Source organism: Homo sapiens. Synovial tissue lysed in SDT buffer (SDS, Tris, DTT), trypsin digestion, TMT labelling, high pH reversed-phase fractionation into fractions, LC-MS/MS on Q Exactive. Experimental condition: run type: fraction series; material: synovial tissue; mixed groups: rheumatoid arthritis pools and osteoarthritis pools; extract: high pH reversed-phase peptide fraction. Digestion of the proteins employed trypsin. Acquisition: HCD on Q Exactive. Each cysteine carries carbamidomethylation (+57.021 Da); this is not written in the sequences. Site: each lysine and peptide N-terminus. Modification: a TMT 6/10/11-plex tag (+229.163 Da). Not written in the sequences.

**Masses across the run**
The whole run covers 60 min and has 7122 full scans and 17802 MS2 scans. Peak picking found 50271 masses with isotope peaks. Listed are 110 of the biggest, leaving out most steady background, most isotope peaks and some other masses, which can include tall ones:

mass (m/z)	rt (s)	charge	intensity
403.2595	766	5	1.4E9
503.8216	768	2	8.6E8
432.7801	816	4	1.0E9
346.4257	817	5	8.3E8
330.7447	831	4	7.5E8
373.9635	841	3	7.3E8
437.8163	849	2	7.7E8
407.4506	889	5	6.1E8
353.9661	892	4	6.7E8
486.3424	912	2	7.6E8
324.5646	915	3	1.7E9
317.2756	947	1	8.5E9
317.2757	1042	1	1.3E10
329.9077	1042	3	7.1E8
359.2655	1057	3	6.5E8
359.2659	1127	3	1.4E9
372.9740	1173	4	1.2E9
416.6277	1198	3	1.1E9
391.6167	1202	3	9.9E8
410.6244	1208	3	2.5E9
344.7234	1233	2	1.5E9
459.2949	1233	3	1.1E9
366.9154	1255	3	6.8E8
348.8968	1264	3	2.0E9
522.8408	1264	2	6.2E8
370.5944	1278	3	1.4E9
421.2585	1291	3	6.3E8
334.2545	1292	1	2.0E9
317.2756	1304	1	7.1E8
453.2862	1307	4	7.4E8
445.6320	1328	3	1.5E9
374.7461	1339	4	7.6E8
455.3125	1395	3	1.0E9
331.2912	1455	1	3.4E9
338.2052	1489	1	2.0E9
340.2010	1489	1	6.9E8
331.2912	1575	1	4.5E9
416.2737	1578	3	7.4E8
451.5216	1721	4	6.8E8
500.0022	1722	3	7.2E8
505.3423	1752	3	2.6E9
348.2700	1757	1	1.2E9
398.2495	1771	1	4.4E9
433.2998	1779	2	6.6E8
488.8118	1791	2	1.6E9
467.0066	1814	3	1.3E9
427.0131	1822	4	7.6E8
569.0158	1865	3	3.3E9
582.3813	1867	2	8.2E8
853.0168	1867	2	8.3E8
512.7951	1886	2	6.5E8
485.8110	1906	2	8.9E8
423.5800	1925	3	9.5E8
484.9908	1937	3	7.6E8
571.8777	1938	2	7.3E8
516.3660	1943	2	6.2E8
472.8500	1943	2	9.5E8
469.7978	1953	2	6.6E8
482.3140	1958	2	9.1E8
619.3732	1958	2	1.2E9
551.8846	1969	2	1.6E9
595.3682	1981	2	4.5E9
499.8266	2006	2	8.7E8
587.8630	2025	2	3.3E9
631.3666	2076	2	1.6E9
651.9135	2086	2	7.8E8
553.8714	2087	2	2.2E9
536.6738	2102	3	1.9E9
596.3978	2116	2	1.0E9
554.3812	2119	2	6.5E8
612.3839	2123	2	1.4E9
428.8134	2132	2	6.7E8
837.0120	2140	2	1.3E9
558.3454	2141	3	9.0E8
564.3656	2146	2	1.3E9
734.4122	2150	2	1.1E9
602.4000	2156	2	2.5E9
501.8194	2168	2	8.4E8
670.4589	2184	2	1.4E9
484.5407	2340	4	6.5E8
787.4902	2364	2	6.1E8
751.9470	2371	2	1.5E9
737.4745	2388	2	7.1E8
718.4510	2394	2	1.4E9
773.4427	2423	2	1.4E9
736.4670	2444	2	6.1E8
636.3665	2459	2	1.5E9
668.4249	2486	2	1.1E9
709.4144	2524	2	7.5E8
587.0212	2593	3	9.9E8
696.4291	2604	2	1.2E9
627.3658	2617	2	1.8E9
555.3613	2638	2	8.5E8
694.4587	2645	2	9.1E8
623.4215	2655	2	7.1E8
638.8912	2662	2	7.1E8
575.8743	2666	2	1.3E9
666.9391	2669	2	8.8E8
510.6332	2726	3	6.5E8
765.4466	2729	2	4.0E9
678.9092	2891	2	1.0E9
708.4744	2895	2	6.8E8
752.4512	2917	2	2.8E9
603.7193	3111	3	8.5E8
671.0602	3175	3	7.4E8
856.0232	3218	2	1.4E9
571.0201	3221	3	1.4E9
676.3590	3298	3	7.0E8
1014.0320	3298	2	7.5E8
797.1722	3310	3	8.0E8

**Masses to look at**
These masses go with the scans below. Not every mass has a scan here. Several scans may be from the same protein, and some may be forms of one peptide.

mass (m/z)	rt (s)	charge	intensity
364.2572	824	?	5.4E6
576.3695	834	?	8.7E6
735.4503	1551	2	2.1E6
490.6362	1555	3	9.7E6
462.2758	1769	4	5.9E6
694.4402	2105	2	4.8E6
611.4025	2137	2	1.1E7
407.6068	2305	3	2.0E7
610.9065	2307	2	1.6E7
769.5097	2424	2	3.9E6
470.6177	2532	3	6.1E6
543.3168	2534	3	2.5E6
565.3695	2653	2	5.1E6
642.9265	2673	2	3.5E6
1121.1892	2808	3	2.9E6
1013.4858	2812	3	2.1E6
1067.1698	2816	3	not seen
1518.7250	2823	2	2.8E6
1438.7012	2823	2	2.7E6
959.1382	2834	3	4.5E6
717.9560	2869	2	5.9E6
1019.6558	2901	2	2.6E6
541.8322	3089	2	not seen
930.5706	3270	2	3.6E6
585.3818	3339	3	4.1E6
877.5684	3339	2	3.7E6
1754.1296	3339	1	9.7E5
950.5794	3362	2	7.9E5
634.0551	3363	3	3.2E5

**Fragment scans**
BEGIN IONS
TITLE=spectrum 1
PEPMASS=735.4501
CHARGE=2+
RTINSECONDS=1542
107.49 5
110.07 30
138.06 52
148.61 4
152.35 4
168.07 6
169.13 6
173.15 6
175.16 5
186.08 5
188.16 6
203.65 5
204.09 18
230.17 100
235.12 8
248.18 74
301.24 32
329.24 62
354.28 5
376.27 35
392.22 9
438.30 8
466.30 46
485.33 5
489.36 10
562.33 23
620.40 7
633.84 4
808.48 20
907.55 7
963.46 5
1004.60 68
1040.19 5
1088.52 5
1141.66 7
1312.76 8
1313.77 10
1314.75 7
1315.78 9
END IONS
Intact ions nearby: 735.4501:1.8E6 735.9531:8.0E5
Peak assignments:
110.07 imm(H)
230.17 tag ion
235.12 HP internal
301.24 a1
329.24 b1
376.27 y1
438.30 a2
466.30 b2
489.36 y2
562.33 y8-H2O^2+
620.40 y3
808.48 y5
907.55 y6
1004.60 y7
1141.66 y8
Matches:
  VHPVSTMIK - very high, 99%
Protein: L-lactate dehydrogenase A chain (LDHA, P00338)

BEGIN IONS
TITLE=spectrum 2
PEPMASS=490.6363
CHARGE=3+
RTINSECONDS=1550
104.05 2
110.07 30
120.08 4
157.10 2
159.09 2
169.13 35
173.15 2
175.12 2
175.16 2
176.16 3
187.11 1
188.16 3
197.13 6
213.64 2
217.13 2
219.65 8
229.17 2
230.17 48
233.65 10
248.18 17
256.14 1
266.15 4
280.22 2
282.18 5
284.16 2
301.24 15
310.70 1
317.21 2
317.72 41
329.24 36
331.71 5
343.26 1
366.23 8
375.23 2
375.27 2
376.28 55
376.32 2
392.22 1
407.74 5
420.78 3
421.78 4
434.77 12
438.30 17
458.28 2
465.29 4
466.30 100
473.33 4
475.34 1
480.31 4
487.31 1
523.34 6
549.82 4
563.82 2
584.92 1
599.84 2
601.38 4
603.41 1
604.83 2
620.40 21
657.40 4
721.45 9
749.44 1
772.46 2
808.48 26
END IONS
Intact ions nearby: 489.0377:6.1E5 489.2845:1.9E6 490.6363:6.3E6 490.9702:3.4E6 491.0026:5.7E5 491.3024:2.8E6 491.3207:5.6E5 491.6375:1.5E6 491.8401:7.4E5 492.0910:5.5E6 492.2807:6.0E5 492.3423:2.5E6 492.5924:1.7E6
Same neutral mass as scan 1, in a different charge state and at about the same time. Recurring here: that scan's b1, b2, y1, y3 and y5.
Peak assignments:
104.05 imm(M)
110.07 imm(H)
169.13 PV-CO internal
187.11 VS internal
197.13 PV internal
230.17 tag ion
233.65 b2^2+
266.15 PVS-H2O internal
282.18 b3^2+
284.16 PVS internal
301.24 a1
310.70 y3^2+
329.24 b1
331.71 b4^2+
366.23 b5-H2O^2+
375.23 b5^2+
376.28 y1
438.30 a2
466.30 b2
620.40 y3
721.45 y4
808.48 y5
Matches:
  VHPVSTMIK - very high, 99%
Protein: L-lactate dehydrogenase A chain (LDHA, P00338)

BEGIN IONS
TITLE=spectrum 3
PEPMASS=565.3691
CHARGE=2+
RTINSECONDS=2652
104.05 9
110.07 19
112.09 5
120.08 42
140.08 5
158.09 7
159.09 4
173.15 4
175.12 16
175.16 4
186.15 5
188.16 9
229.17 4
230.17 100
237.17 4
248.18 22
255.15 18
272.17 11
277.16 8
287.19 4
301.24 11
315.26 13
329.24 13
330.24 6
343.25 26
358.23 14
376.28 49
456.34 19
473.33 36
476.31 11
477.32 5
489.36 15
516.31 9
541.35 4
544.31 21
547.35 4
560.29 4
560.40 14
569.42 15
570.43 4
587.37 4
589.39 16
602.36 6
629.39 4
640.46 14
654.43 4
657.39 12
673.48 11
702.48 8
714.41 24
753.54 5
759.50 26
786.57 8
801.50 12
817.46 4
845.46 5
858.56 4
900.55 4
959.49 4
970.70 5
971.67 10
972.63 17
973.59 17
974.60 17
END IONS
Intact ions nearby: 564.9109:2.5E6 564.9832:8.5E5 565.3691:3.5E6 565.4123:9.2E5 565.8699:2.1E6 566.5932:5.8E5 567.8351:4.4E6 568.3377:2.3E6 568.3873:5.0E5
Peak assignments:
112.09 imm(R-NH3)
120.08 imm(F)
158.09 y1-NH3
175.12 y1
230.17 tag ion
255.15 y2-NH3
272.17 y2
301.24 a1
329.24 b1
476.31 b2
541.35 y5
589.39 b3
654.43 y6
702.48 b4
759.50 b5
801.50 y7
858.56 b6
Matches:
  VFLLGVPR - very high, 99%
Protein: UDP-GlcNAc:betaGal beta-1,3-N-acetylglucosaminyltransferase 9 (B3GNT9, Q6UX72)
Likely interfering peptide: GAWLGMNFNPK, charge 3, m/z 564.98; its peaks: b2 358.23, y1 376.28, y2 473.33, b3 544.31, b4 657.39, b5 714.41, b6 845.46

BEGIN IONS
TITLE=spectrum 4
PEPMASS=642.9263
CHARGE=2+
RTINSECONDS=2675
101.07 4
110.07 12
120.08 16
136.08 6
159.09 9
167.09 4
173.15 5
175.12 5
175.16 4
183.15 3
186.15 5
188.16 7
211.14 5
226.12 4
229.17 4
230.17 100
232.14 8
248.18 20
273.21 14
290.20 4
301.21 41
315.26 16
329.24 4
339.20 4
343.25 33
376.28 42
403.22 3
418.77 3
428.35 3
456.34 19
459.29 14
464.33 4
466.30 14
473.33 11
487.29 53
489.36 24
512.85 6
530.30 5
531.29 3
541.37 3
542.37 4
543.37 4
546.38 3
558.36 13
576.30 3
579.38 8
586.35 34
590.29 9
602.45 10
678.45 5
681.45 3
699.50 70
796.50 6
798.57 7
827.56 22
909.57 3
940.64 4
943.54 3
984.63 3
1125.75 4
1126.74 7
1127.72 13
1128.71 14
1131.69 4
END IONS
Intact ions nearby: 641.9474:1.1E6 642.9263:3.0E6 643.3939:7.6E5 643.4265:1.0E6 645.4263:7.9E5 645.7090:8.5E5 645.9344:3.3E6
Peak assignments:
159.09 imm(W)
183.15 PL-CO internal
211.14 PL internal
230.17 tag ion
273.21 a1
301.21 b1
376.28 y1
459.29 a2
487.29 b2
489.36 y2
558.36 a3
586.35 b3
602.45 y3
699.50 y4
796.50 b5
798.57 y5
909.57 b6
984.63 y6
Matches:
  AWVPLLK - very high, 99%
Protein: Dedicator of cytokinesis protein 11 (DOCK11, Q5JSL3)

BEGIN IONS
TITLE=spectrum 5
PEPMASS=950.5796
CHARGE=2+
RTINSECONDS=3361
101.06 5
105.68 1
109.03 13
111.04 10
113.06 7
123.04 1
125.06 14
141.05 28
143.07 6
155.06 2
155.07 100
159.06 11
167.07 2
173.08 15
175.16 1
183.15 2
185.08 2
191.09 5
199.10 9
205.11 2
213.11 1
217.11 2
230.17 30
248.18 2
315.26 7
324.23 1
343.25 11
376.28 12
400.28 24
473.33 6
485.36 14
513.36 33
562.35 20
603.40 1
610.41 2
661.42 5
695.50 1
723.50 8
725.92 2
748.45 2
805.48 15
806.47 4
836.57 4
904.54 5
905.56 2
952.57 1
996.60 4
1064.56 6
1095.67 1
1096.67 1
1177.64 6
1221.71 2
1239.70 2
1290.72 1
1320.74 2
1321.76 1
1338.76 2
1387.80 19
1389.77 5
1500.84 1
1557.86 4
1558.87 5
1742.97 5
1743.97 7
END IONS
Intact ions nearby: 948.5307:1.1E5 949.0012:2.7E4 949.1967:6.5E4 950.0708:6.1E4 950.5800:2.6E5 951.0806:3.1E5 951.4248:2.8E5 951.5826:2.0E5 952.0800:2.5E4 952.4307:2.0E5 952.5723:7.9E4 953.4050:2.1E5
Peak assignments:
230.17 tag ion
315.26 a1
324.23 LPI internal
343.25 b1
376.28 y1
400.28 b2
485.36 a3
513.36 b3
562.35 y2
610.41 b4
661.42 y3
695.50 a5
723.50 b5
748.45 y4
805.48 y5
836.57 b6
904.54 y6
996.60 b7
1064.56 y7
1095.67 b8
1096.67 b8 iso1
1177.64 y8
1221.71 b10-H2O
1239.70 b10
1290.72 y9
1387.80 y10
Matches:
  IGLPILCVGSVWK - very high, 99%
Protein: N-acetyl-D-glucosamine kinase (NAGK, Q9UJ70)

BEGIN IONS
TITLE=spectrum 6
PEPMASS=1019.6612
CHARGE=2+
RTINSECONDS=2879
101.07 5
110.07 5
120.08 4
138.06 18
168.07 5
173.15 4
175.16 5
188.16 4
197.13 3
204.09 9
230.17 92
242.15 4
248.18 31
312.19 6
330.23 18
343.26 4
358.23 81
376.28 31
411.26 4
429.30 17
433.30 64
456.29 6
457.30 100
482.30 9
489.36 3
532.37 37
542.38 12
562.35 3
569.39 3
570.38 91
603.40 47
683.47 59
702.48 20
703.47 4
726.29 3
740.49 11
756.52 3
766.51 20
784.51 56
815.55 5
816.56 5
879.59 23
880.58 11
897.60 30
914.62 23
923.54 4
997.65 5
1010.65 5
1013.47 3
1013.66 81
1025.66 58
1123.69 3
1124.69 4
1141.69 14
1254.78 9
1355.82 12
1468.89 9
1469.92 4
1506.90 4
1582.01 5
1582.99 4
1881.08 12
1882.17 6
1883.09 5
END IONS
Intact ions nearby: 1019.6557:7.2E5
Peak assignments:
101.07 imm(Q)
230.17 tag ion
242.15 LQ internal
312.19 PTL internal
330.23 a1
358.23 b1
376.28 y1
411.26 PTLV internal
429.30 a2
433.30 y2
457.30 b2
482.30 PTLVA internal
532.37 y3
542.38 a3
562.35 y9-H2O^2+
570.38 b3
603.40 y4
683.47 b4
702.48 y5
756.52 a5
766.51 b5-H2O
784.51 b5
815.55 y6
816.56 y6 iso1
879.59 b6-H2O
880.58 b6-NH3
897.60 b6
1010.65 p-H2O^2+
1013.66 y8
1025.66 b7
1124.69 y9-NH3
1582.01 y13
Matches:
  QVILTLQPTLVAVGK - very high, 99%
Protein: Intercellular adhesion molecule 2 (ICAM2, P13598)

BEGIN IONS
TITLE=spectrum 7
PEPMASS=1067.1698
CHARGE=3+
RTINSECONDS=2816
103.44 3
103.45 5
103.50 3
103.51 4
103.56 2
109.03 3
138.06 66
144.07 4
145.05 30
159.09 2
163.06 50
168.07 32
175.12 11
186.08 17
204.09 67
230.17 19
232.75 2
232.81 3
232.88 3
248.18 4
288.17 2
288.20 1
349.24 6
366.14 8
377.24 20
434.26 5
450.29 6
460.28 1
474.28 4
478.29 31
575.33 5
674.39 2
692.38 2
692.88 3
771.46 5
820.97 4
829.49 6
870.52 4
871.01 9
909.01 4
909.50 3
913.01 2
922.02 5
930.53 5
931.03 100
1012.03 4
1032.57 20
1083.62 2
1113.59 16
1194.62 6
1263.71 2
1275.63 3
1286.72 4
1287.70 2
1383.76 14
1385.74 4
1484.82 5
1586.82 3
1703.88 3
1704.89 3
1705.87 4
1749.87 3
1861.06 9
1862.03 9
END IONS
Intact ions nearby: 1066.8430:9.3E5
Peak assignments:
138.06 ox HexNAc fragment
144.07 ox HexNAc fragment
159.09 imm(W)
168.07 ox HexNAc-2H2O
175.12 y1
186.08 ox HexNAc-H2O
204.09 ox HexNAc
230.17 tag ion
288.17 y4^2+
288.20 y2
349.24 a1
366.14 ox HexHexNAc
377.24 b1
450.29 a2
460.28 b2-H2O
474.28 y3
478.29 b2
575.33 b3
674.39 y5
771.46 b5
829.49 Y0^2+
870.52 b6
931.03 Y1^2+
1032.57 Y2^2+
1083.62 y9
1113.59 Y3^2+
1194.62 Y4^2+
1263.71 y11-H2O
1275.63 Y5^2+
1861.06 Y1
Matches:
  FTPPVVN(+1540.53)VTWLR via the M+1 peak - high, 90%
Protein: HLA class II histocompatibility antigen, DR alpha chain (HLA-DRA, P01903)

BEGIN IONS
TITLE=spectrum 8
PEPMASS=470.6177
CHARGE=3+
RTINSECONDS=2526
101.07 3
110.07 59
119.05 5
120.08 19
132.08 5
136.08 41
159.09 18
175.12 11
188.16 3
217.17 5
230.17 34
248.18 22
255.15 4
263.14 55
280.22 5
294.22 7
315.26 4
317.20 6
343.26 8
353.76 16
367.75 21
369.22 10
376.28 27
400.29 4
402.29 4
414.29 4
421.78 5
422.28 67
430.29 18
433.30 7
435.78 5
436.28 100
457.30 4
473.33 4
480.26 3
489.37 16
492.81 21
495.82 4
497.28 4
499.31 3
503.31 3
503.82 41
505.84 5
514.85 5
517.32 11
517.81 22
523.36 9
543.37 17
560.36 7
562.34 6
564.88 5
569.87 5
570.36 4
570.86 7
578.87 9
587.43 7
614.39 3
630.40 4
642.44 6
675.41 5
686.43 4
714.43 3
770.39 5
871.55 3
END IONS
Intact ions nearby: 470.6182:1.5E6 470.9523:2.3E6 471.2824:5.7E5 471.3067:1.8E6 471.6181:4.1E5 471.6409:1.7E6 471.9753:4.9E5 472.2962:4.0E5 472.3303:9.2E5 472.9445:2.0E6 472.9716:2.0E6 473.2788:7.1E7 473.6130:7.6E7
Peak assignments:
110.07 imm(H)
120.08 imm(F)
136.08 imm(Y)
230.17 tag ion
263.14 y2
294.22 b1^2+
367.75 b2^2+
436.28 b3^2+
517.81 b4^2+
587.43 b1
871.55 b3
Matches:
  KFHYLPF - moderate, 80%
Protein: HLA class II histocompatibility antigen, DR alpha chain (HLA-DRA, P01903) (or a close relative), if the peptide is right

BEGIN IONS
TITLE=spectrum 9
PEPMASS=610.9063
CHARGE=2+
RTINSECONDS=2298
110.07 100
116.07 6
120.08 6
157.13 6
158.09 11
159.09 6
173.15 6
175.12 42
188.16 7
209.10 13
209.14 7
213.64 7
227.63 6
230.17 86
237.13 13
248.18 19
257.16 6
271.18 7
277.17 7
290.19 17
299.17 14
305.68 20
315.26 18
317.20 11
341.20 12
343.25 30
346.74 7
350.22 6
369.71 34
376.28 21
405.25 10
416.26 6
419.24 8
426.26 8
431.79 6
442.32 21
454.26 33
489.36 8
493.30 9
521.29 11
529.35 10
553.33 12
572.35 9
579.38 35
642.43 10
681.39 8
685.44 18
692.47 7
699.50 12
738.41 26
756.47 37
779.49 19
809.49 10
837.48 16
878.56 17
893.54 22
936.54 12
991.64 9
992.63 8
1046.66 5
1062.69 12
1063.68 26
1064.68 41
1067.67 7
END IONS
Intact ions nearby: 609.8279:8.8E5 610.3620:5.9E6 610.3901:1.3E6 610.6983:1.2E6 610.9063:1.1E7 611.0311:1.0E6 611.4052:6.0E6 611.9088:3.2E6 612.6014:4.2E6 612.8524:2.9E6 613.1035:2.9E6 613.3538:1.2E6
Peak assignments:
110.07 imm(H)
158.09 y1-NH3
175.12 y1
230.17 tag ion
271.18 y2-NH3
315.26 a1
343.25 b1
346.74 b4^2+
350.22 VHI internal
416.26 y4
431.79 b6^2+
442.32 b2
529.35 y5
579.38 b3
642.43 y6
692.47 b4
779.49 y7
878.56 y8
Matches:
  LVHIIGALR - very high, 99%
Protein: Transmembrane protein 43 (TMEM43, Q9BTV4)

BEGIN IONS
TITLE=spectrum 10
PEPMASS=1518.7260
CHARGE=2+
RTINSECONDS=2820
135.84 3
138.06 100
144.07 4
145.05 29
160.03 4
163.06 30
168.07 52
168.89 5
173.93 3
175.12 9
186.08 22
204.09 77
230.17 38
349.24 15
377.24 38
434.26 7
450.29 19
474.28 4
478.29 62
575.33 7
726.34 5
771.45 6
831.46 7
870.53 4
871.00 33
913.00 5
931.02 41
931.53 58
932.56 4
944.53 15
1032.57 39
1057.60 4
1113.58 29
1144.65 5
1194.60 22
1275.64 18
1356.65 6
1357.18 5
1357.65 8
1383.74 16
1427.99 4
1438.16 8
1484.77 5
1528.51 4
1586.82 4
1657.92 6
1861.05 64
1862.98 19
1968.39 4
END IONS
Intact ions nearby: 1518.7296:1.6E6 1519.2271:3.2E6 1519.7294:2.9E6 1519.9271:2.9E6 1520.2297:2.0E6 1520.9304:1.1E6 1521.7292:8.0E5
Peak assignments:
138.06 ox HexNAc fragment
144.07 ox HexNAc fragment
168.07 ox HexNAc-2H2O
175.12 y1
186.08 ox HexNAc-H2O
204.09 ox HexNAc
230.17 tag ion
349.24 a1
377.24 b1
450.29 a2
474.28 y3
478.29 b2
575.33 b3
771.45 b5
870.53 b6
931.02 Y1^2+
931.53 Y1^2+ iso1
1032.57 Y2^2+
1113.58 Y3^2+
1194.60 Y4^2+
1275.64 Y5^2+
1861.05 Y1
Matches:
  FTPPVVN(+1378.48)VTWLR - high, 90%
Protein: HLA class II histocompatibility antigen, DR alpha chain (HLA-DRA, P01903)

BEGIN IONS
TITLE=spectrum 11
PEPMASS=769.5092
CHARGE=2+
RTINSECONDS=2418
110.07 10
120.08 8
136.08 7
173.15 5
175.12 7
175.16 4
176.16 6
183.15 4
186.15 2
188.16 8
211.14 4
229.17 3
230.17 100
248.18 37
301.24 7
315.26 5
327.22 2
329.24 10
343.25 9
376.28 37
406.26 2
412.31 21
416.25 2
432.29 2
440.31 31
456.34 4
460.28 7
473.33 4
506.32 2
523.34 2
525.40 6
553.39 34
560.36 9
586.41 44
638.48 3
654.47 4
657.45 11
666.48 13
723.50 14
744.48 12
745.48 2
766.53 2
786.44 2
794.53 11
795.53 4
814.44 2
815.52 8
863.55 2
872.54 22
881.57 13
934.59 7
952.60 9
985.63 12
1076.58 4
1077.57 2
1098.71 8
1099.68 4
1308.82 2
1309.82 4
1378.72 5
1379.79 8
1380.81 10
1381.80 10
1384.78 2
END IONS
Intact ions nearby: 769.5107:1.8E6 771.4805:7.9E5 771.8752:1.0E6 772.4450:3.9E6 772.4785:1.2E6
Peak assignments:
183.15 PL-CO internal
211.14 PL internal
230.17 tag ion
327.22 b1
376.28 y1
412.31 a2
440.31 b2
525.40 a3
553.39 b3
586.41 y3
638.48 a4
657.45 y4
666.48 b4
723.50 b5
744.48 y5
794.53 b6
815.52 y6
863.55 b7-H2O
872.54 y7
881.57 b7
934.59 b8-H2O
952.60 b8
985.63 y8
1098.71 y9
Matches:
  PILLGASAPLK - very high, 99%
Protein: von Willebrand factor A domain-containing protein 5A (VWA5A, O00534)

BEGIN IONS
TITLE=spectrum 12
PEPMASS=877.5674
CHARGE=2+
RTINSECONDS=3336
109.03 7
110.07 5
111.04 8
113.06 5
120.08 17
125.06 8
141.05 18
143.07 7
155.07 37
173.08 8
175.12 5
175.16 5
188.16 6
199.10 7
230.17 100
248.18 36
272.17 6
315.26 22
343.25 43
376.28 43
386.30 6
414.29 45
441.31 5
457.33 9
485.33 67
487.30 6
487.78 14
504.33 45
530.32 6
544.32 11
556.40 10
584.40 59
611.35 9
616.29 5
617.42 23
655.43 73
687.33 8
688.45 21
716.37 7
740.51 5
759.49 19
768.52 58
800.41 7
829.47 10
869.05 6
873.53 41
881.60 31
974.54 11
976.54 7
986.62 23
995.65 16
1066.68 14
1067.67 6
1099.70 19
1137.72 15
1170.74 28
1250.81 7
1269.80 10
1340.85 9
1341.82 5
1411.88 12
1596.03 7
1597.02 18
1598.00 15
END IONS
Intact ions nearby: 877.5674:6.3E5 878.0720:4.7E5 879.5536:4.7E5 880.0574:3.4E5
Peak assignments:
230.17 tag ion
315.26 a1
343.25 b1
376.28 y1
386.30 a2
414.29 b2
457.33 a3
485.33 b3
487.30 y2-NH3
504.33 y2
556.40 a4
584.40 b4
617.42 y3
655.43 b5
688.45 y4
759.49 y5
768.52 b6
869.05 p-NH3^2+
873.53 y6
881.60 b7
986.62 y7
995.65 b8
1066.68 b9
1099.70 y8
1137.72 b10
1170.74 y9
1250.81 b11
1269.80 y10
1340.85 y11
1411.88 y12
Matches:
  LAAVALINAAIQK - very high, 99%
Protein: Ras GTPase-activating-like protein IQGAP1 (IQGAP1, P46940)

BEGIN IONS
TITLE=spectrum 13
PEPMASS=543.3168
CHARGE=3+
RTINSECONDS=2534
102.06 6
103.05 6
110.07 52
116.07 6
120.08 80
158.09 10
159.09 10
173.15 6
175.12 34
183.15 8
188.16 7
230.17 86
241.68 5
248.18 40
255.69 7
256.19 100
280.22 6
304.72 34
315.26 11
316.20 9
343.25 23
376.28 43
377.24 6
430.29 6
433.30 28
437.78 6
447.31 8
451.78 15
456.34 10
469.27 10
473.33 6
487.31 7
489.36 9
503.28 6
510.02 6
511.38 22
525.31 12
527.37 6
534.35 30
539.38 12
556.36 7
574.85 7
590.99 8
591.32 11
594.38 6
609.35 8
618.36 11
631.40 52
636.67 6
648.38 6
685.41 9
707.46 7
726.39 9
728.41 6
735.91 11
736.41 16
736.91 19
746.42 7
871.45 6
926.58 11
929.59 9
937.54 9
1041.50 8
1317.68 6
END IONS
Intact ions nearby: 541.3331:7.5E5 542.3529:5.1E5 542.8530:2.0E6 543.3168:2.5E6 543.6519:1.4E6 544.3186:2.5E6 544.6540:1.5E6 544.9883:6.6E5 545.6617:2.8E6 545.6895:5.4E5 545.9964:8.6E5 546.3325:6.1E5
Peak assignments:
102.06 imm(E)
120.08 imm(F)
158.09 y1-NH3
159.09 imm(W)
175.12 y1
230.17 tag ion
451.78 b3^2+
525.31 b4^2+
574.85 b5^2+
609.35 b6-H2O^2+
618.36 b6^2+
726.39 y6
1041.50 y8
Matches:
  KWEFVSAFR - very high, 99%
Protein: Aldehyde oxidase (AOX1, Q06278)

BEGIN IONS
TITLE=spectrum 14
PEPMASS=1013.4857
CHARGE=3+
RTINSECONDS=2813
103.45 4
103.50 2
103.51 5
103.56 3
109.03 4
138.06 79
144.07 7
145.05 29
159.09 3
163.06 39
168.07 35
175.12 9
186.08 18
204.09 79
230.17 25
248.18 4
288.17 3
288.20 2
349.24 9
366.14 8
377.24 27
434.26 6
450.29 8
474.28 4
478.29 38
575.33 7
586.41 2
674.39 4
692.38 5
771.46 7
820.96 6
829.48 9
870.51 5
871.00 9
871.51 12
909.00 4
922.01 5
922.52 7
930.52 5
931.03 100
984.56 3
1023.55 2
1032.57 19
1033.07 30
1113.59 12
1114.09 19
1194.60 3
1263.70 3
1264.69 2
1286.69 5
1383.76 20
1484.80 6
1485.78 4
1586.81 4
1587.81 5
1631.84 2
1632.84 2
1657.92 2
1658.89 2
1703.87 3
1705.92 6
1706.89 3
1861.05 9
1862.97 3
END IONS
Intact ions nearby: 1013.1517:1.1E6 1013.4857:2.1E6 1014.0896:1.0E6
Peak assignments:
138.06 ox HexNAc fragment
144.07 ox HexNAc fragment
159.09 imm(W)
168.07 ox HexNAc-2H2O
175.12 y1
186.08 ox HexNAc-H2O
204.09 ox HexNAc
230.17 tag ion
288.17 y4^2+
288.20 y2
349.24 a1
366.14 ox HexHexNAc
377.24 b1
450.29 a2
474.28 y3
478.29 b2
575.33 b3
674.39 y5
771.46 b5
829.48 Y0^2+
870.51 b6
931.03 Y1^2+
984.56 b7
1032.57 Y2^2+
1033.07 Y2^2+ iso1
1113.59 Y3^2+
1114.09 Y3^2+ iso1
1194.60 Y4^2+
1263.70 y11-H2O
1264.69 y11-NH3
1861.05 Y1
Matches:
  FTPPVVN(+1378.48)VTWLR via the M+2 peak - high, 90%
Protein: HLA class II histocompatibility antigen, DR alpha chain (HLA-DRA, P01903)

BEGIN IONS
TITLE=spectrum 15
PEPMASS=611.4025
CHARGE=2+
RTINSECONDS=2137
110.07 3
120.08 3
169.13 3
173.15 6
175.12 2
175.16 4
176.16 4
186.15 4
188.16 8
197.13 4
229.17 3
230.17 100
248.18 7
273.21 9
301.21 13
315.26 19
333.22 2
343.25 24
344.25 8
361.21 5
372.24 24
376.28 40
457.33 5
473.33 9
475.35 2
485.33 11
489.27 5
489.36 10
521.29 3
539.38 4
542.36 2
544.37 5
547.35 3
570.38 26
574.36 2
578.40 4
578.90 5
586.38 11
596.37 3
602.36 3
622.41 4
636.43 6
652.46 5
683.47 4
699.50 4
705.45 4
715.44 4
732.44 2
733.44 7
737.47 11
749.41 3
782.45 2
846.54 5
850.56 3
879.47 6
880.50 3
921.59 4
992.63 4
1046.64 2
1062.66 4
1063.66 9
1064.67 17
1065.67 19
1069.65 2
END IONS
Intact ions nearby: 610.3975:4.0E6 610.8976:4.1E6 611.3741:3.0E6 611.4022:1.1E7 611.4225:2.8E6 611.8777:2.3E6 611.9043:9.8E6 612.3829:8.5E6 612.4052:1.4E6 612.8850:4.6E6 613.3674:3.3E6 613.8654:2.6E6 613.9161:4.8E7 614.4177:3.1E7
Peak assignments:
120.08 imm(F)
230.17 tag ion
273.21 a1
301.21 b1
344.25 a2
372.24 b2
376.28 y1
457.33 a3
485.33 b3
489.36 y2
586.38 b4
636.43 y3
705.45 a5
715.44 b5-H2O
733.44 b5
737.47 y4
846.54 b6
850.56 y5
921.59 y6
Matches:
  AAITFLK - very high, 99%
Protein: von Willebrand factor A domain-containing protein 5A (VWA5A, O00534)

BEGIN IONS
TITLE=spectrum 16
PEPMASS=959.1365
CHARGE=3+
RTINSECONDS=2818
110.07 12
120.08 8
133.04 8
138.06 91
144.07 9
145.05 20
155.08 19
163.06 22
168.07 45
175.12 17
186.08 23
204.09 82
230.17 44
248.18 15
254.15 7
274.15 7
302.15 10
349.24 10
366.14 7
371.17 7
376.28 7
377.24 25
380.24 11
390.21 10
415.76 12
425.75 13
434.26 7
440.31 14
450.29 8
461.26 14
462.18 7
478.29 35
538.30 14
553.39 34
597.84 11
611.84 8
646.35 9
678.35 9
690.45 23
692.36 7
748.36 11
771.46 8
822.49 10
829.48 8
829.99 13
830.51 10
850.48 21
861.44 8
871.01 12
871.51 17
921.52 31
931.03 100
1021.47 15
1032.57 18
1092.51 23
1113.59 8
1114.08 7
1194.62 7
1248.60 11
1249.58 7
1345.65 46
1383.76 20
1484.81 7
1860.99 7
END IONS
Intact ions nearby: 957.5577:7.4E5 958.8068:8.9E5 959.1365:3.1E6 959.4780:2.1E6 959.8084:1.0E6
Peak assignments:
120.08 imm(F)
138.06 ox HexNAc fragment
144.07 ox HexNAc fragment
168.07 ox HexNAc-2H2O
175.12 y1
186.08 ox HexNAc-H2O
204.09 ox HexNAc
230.17 tag ion
349.24 a1
366.14 ox HexHexNAc
377.24 b1
450.29 a2
478.29 b2
771.46 b5
829.48 Y0^2+
931.03 Y1^2+
1032.57 Y2^2+
1113.59 Y3^2+
1194.62 Y4^2+
Matches:
  FTPPVVN(+1216.42)VTWLR via the M+1 peak - high, 90%
Protein: HLA class II histocompatibility antigen, DR alpha chain (HLA-DRA, P01903)

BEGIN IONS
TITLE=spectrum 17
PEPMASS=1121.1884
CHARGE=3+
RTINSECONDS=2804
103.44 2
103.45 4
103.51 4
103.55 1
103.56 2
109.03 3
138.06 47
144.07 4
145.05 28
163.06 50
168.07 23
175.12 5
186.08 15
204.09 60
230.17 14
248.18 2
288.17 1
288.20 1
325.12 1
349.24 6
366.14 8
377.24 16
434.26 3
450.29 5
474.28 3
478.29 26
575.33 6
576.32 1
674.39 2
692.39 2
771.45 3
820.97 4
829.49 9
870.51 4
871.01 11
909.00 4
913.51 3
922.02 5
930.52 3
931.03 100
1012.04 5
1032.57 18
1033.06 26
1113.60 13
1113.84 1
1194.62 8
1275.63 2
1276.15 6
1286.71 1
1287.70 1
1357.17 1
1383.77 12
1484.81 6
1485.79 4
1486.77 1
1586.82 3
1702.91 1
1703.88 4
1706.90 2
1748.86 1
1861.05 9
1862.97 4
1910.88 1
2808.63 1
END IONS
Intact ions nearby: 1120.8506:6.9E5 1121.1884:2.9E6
Peak assignments:
138.06 ox HexNAc fragment
144.07 ox HexNAc fragment
168.07 ox HexNAc-2H2O
175.12 y1
186.08 ox HexNAc-H2O
204.09 ox HexNAc
230.17 tag ion
288.17 y4^2+
288.20 y2
349.24 a1
366.14 ox HexHexNAc
377.24 b1
450.29 a2
474.28 y3
478.29 b2
575.33 b3
674.39 y5
771.45 b5
829.49 Y0^2+
931.03 Y1^2+
1032.57 Y2^2+
1033.06 Y2^2+ iso1
1113.60 Y3^2+
1194.62 Y4^2+
1275.63 Y5^2+
1861.05 Y1
Matches:
  FTPPVVN(+1702.58)VTWLR via the M+1 peak - high, 90%
Protein: HLA class II histocompatibility antigen, DR alpha chain (HLA-DRA, P01903)

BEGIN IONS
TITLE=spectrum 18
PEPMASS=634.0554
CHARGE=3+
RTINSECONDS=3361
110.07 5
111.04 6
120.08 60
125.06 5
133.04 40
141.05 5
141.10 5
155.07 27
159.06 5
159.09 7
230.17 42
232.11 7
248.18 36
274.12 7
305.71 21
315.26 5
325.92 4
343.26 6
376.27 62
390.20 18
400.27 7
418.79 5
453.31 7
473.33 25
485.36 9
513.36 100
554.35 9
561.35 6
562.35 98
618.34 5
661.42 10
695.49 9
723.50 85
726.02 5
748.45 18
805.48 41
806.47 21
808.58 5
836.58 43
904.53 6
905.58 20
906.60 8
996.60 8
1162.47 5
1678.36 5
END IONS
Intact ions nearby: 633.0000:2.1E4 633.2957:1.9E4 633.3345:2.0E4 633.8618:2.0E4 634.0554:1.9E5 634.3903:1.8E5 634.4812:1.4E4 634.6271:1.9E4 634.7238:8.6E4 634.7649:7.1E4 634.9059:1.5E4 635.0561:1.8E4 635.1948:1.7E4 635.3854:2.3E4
The same neutral mass as scan 5, at another charge and at about the same time. Recurring here: scan 5's b6, b7, y1, y2, y3, y4, y5 and y6.
Peak assignments:
133.04 imm(C(cam))
159.09 imm(W)
230.17 tag ion
274.12 LC internal
315.26 a1
343.26 b1
376.27 y1
400.27 b2
485.36 a3
513.36 b3
562.35 y2
661.42 y3
695.49 a5
723.50 b5
748.45 y4
805.48 y5
836.58 b6
904.53 y6
996.60 b7
Matches:
  IGLPILCVGSVWK - very high, 99%
Protein: N-acetyl-D-glucosamine kinase (NAGK, Q9UJ70)

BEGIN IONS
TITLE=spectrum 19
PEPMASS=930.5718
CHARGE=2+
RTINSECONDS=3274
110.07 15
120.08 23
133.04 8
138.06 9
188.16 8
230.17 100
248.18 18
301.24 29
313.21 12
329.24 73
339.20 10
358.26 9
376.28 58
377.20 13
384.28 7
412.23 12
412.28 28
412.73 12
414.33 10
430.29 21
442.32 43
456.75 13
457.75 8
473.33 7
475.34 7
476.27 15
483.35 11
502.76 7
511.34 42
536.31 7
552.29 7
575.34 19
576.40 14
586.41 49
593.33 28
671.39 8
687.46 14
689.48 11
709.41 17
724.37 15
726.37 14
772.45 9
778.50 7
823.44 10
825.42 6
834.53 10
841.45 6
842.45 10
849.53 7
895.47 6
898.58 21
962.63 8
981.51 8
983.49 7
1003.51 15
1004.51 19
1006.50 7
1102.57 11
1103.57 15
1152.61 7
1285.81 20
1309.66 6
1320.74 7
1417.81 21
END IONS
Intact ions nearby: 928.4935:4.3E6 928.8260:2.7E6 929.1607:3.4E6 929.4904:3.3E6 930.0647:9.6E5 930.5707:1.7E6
Peak assignments:
120.08 imm(F)
230.17 tag ion
339.20 PVAA internal
358.26 y1-H2O
376.28 y1
377.20 b1
412.28 b2-CH4SO
476.27 b2
511.34 b3-CH4SO
575.34 b3
586.41 y3
687.46 y4
834.53 y5
898.58 p-CH4SO^2+
962.63 b8-CH4SO
1285.81 y10
Matches:
  M(+15.99)VVPVAALFTPLK - very high, 99%
Protein: Protein transport protein Sec23A (SEC23A, Q15436)

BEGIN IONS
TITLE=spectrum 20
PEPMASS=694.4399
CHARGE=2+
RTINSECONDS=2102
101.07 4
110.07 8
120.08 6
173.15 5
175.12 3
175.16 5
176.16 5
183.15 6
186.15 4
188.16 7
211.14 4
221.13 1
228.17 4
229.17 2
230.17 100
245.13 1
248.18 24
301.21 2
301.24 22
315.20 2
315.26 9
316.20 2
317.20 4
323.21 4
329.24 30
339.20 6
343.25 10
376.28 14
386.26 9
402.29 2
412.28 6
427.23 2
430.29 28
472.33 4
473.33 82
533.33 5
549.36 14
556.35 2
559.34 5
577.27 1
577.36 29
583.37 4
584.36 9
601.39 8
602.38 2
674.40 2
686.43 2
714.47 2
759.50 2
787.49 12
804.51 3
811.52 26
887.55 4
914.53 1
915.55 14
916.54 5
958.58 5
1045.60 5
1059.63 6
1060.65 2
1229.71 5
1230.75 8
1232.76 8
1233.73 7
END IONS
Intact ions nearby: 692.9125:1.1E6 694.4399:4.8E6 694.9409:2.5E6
Peak assignments:
101.07 imm(Q)
120.08 imm(F)
183.15 PL-CO internal
211.14 PL internal
230.17 tag ion
245.13 FP internal
301.24 a1
329.24 b1
339.20 PLQ internal
376.28 y1
402.29 a2
412.28 b2-H2O
430.29 b2
473.33 y2
549.36 a3
559.34 b3-H2O
577.36 b3
583.37 y3-H2O
584.36 y3-NH3
601.39 y3
674.40 b4
714.47 y4
759.50 a5
787.49 b5
811.52 y5
915.55 b6
958.58 y6
Matches:
  VTFPLQPK - very high, 99%
Protein: von Willebrand factor A domain-containing protein 5A (VWA5A, O00534)

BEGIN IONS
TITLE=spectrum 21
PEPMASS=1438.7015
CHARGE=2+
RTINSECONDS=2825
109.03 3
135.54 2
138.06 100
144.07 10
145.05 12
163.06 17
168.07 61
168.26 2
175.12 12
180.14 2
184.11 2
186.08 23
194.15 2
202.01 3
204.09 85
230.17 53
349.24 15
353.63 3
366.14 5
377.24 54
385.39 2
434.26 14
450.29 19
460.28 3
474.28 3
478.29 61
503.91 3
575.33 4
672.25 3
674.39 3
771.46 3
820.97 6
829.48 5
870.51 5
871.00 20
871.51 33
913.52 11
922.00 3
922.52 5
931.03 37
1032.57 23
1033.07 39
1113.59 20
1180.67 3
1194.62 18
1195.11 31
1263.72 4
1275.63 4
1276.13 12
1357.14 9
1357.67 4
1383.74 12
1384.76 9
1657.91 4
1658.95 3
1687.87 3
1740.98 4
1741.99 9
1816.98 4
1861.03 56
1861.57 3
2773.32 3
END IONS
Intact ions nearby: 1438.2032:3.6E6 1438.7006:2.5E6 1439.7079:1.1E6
Peak assignments:
138.06 ox HexNAc fragment
144.07 ox HexNAc fragment
168.07 ox HexNAc-2H2O
175.12 y1
186.08 ox HexNAc-H2O
204.09 ox HexNAc
230.17 tag ion
349.24 a1
366.14 ox HexHexNAc
377.24 b1
450.29 a2
460.28 b2-H2O
474.28 y3
478.29 b2
575.33 b3
674.39 y5
771.46 b5
829.48 Y0^2+
931.03 Y1^2+
1032.57 Y2^2+
1033.07 Y2^2+ iso1
1113.59 Y3^2+
1180.67 y10
1194.62 Y4^2+
1195.11 Y4^2+ iso1
1263.72 y11-H2O
1275.63 Y5^2+
1276.13 Y5^2+ iso1
1861.03 Y1
Matches:
  FTPPVVN(+1216.42)VTWLR via the M+2 peak - high, 90%
Protein: HLA class II histocompatibility antigen, DR alpha chain (HLA-DRA, P01903)

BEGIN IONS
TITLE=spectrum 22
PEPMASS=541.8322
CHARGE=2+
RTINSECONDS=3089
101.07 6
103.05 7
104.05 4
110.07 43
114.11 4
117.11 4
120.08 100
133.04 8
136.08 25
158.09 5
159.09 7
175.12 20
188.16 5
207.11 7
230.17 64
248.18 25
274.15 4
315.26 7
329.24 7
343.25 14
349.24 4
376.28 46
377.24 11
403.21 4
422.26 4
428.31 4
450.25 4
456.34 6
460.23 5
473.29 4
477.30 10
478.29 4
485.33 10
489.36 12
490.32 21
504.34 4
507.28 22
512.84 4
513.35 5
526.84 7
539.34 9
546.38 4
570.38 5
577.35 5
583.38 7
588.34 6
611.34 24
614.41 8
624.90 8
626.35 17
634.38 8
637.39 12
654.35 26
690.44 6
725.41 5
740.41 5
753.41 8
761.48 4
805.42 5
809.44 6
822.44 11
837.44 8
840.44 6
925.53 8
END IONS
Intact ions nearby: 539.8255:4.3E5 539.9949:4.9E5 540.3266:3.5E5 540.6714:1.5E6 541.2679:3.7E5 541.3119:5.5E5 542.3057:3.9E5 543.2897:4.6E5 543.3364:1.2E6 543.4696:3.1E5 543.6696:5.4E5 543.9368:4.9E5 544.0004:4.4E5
Peak assignments:
120.08 imm(F)
158.09 y1-NH3
175.12 y1
230.17 tag ion
315.26 a1
343.25 b1
456.34 b2
614.41 b4
740.41 y6
761.48 b5
Matches:
  LLGTFFR - high, 95%
Protein: Dedicator of cytokinesis protein 11 (DOCK11, Q5JSL3)

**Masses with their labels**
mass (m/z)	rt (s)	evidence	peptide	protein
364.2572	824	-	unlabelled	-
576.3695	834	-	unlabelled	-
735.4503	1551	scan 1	VHPVSTMIK	LDHA
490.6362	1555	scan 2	VHPVSTMIK	LDHA
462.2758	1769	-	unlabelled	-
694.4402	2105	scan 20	VTFPLQPK	VWA5A
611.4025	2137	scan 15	AAITFLK	VWA5A
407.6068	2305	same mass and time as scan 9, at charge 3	LVHIIGALR	TMEM43
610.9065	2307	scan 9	LVHIIGALR	TMEM43
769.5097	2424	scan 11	PILLGASAPLK	VWA5A
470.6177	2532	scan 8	KFHYLPF (uncertain)	HLA-DRA (or a close relative), if the peptide is right
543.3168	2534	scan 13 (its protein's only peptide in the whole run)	KWEFVSAFR	AOX1 (rests on one peptide)
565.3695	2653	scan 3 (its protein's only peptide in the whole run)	VFLLGVPR	B3GNT9 (rests on one peptide)
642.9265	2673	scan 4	AWVPLLK	DOCK11
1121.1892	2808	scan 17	FTPPVVN(+1702.58)VTWLR via the M+1 peak	HLA-DRA
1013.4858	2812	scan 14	FTPPVVN(+1378.48)VTWLR via the M+2 peak	HLA-DRA
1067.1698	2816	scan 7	FTPPVVN(+1540.53)VTWLR via the M+1 peak	HLA-DRA
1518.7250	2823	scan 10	FTPPVVN(+1378.48)VTWLR	HLA-DRA
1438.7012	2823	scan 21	FTPPVVN(+1216.42)VTWLR via the M+2 peak	HLA-DRA
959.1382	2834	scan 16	FTPPVVN(+1216.42)VTWLR via the M+1 peak	HLA-DRA
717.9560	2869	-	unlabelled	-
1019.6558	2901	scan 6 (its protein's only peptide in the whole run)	QVILTLQPTLVAVGK	ICAM2 (rests on one peptide)
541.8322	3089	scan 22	LLGTFFR	DOCK11
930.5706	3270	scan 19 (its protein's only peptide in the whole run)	M(+15.99)VVPVAALFTPLK	SEC23A (rests on one peptide)
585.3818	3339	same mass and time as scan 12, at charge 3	LAAVALINAAIQK	IQGAP1
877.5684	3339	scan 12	LAAVALINAAIQK	IQGAP1
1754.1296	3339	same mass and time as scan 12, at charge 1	LAAVALINAAIQK	IQGAP1
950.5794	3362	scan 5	IGLPILCVGSVWK	NAGK
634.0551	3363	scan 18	IGLPILCVGSVWK	NAGK

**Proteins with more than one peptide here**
- Scans 4 and 22: 2 peptides of Dedicator of cytokinesis protein 11 (DOCK11, Q5JSL3). These scans cover residues 758-764 and 1759-1765 of its 2073 residues.
- Scans 11, 15 and 20: 3 peptides of von Willebrand factor A domain-containing protein 5A (VWA5A, O00534). These scans cover residues 531-538, 611-621 and 770-776 of its 786 residues.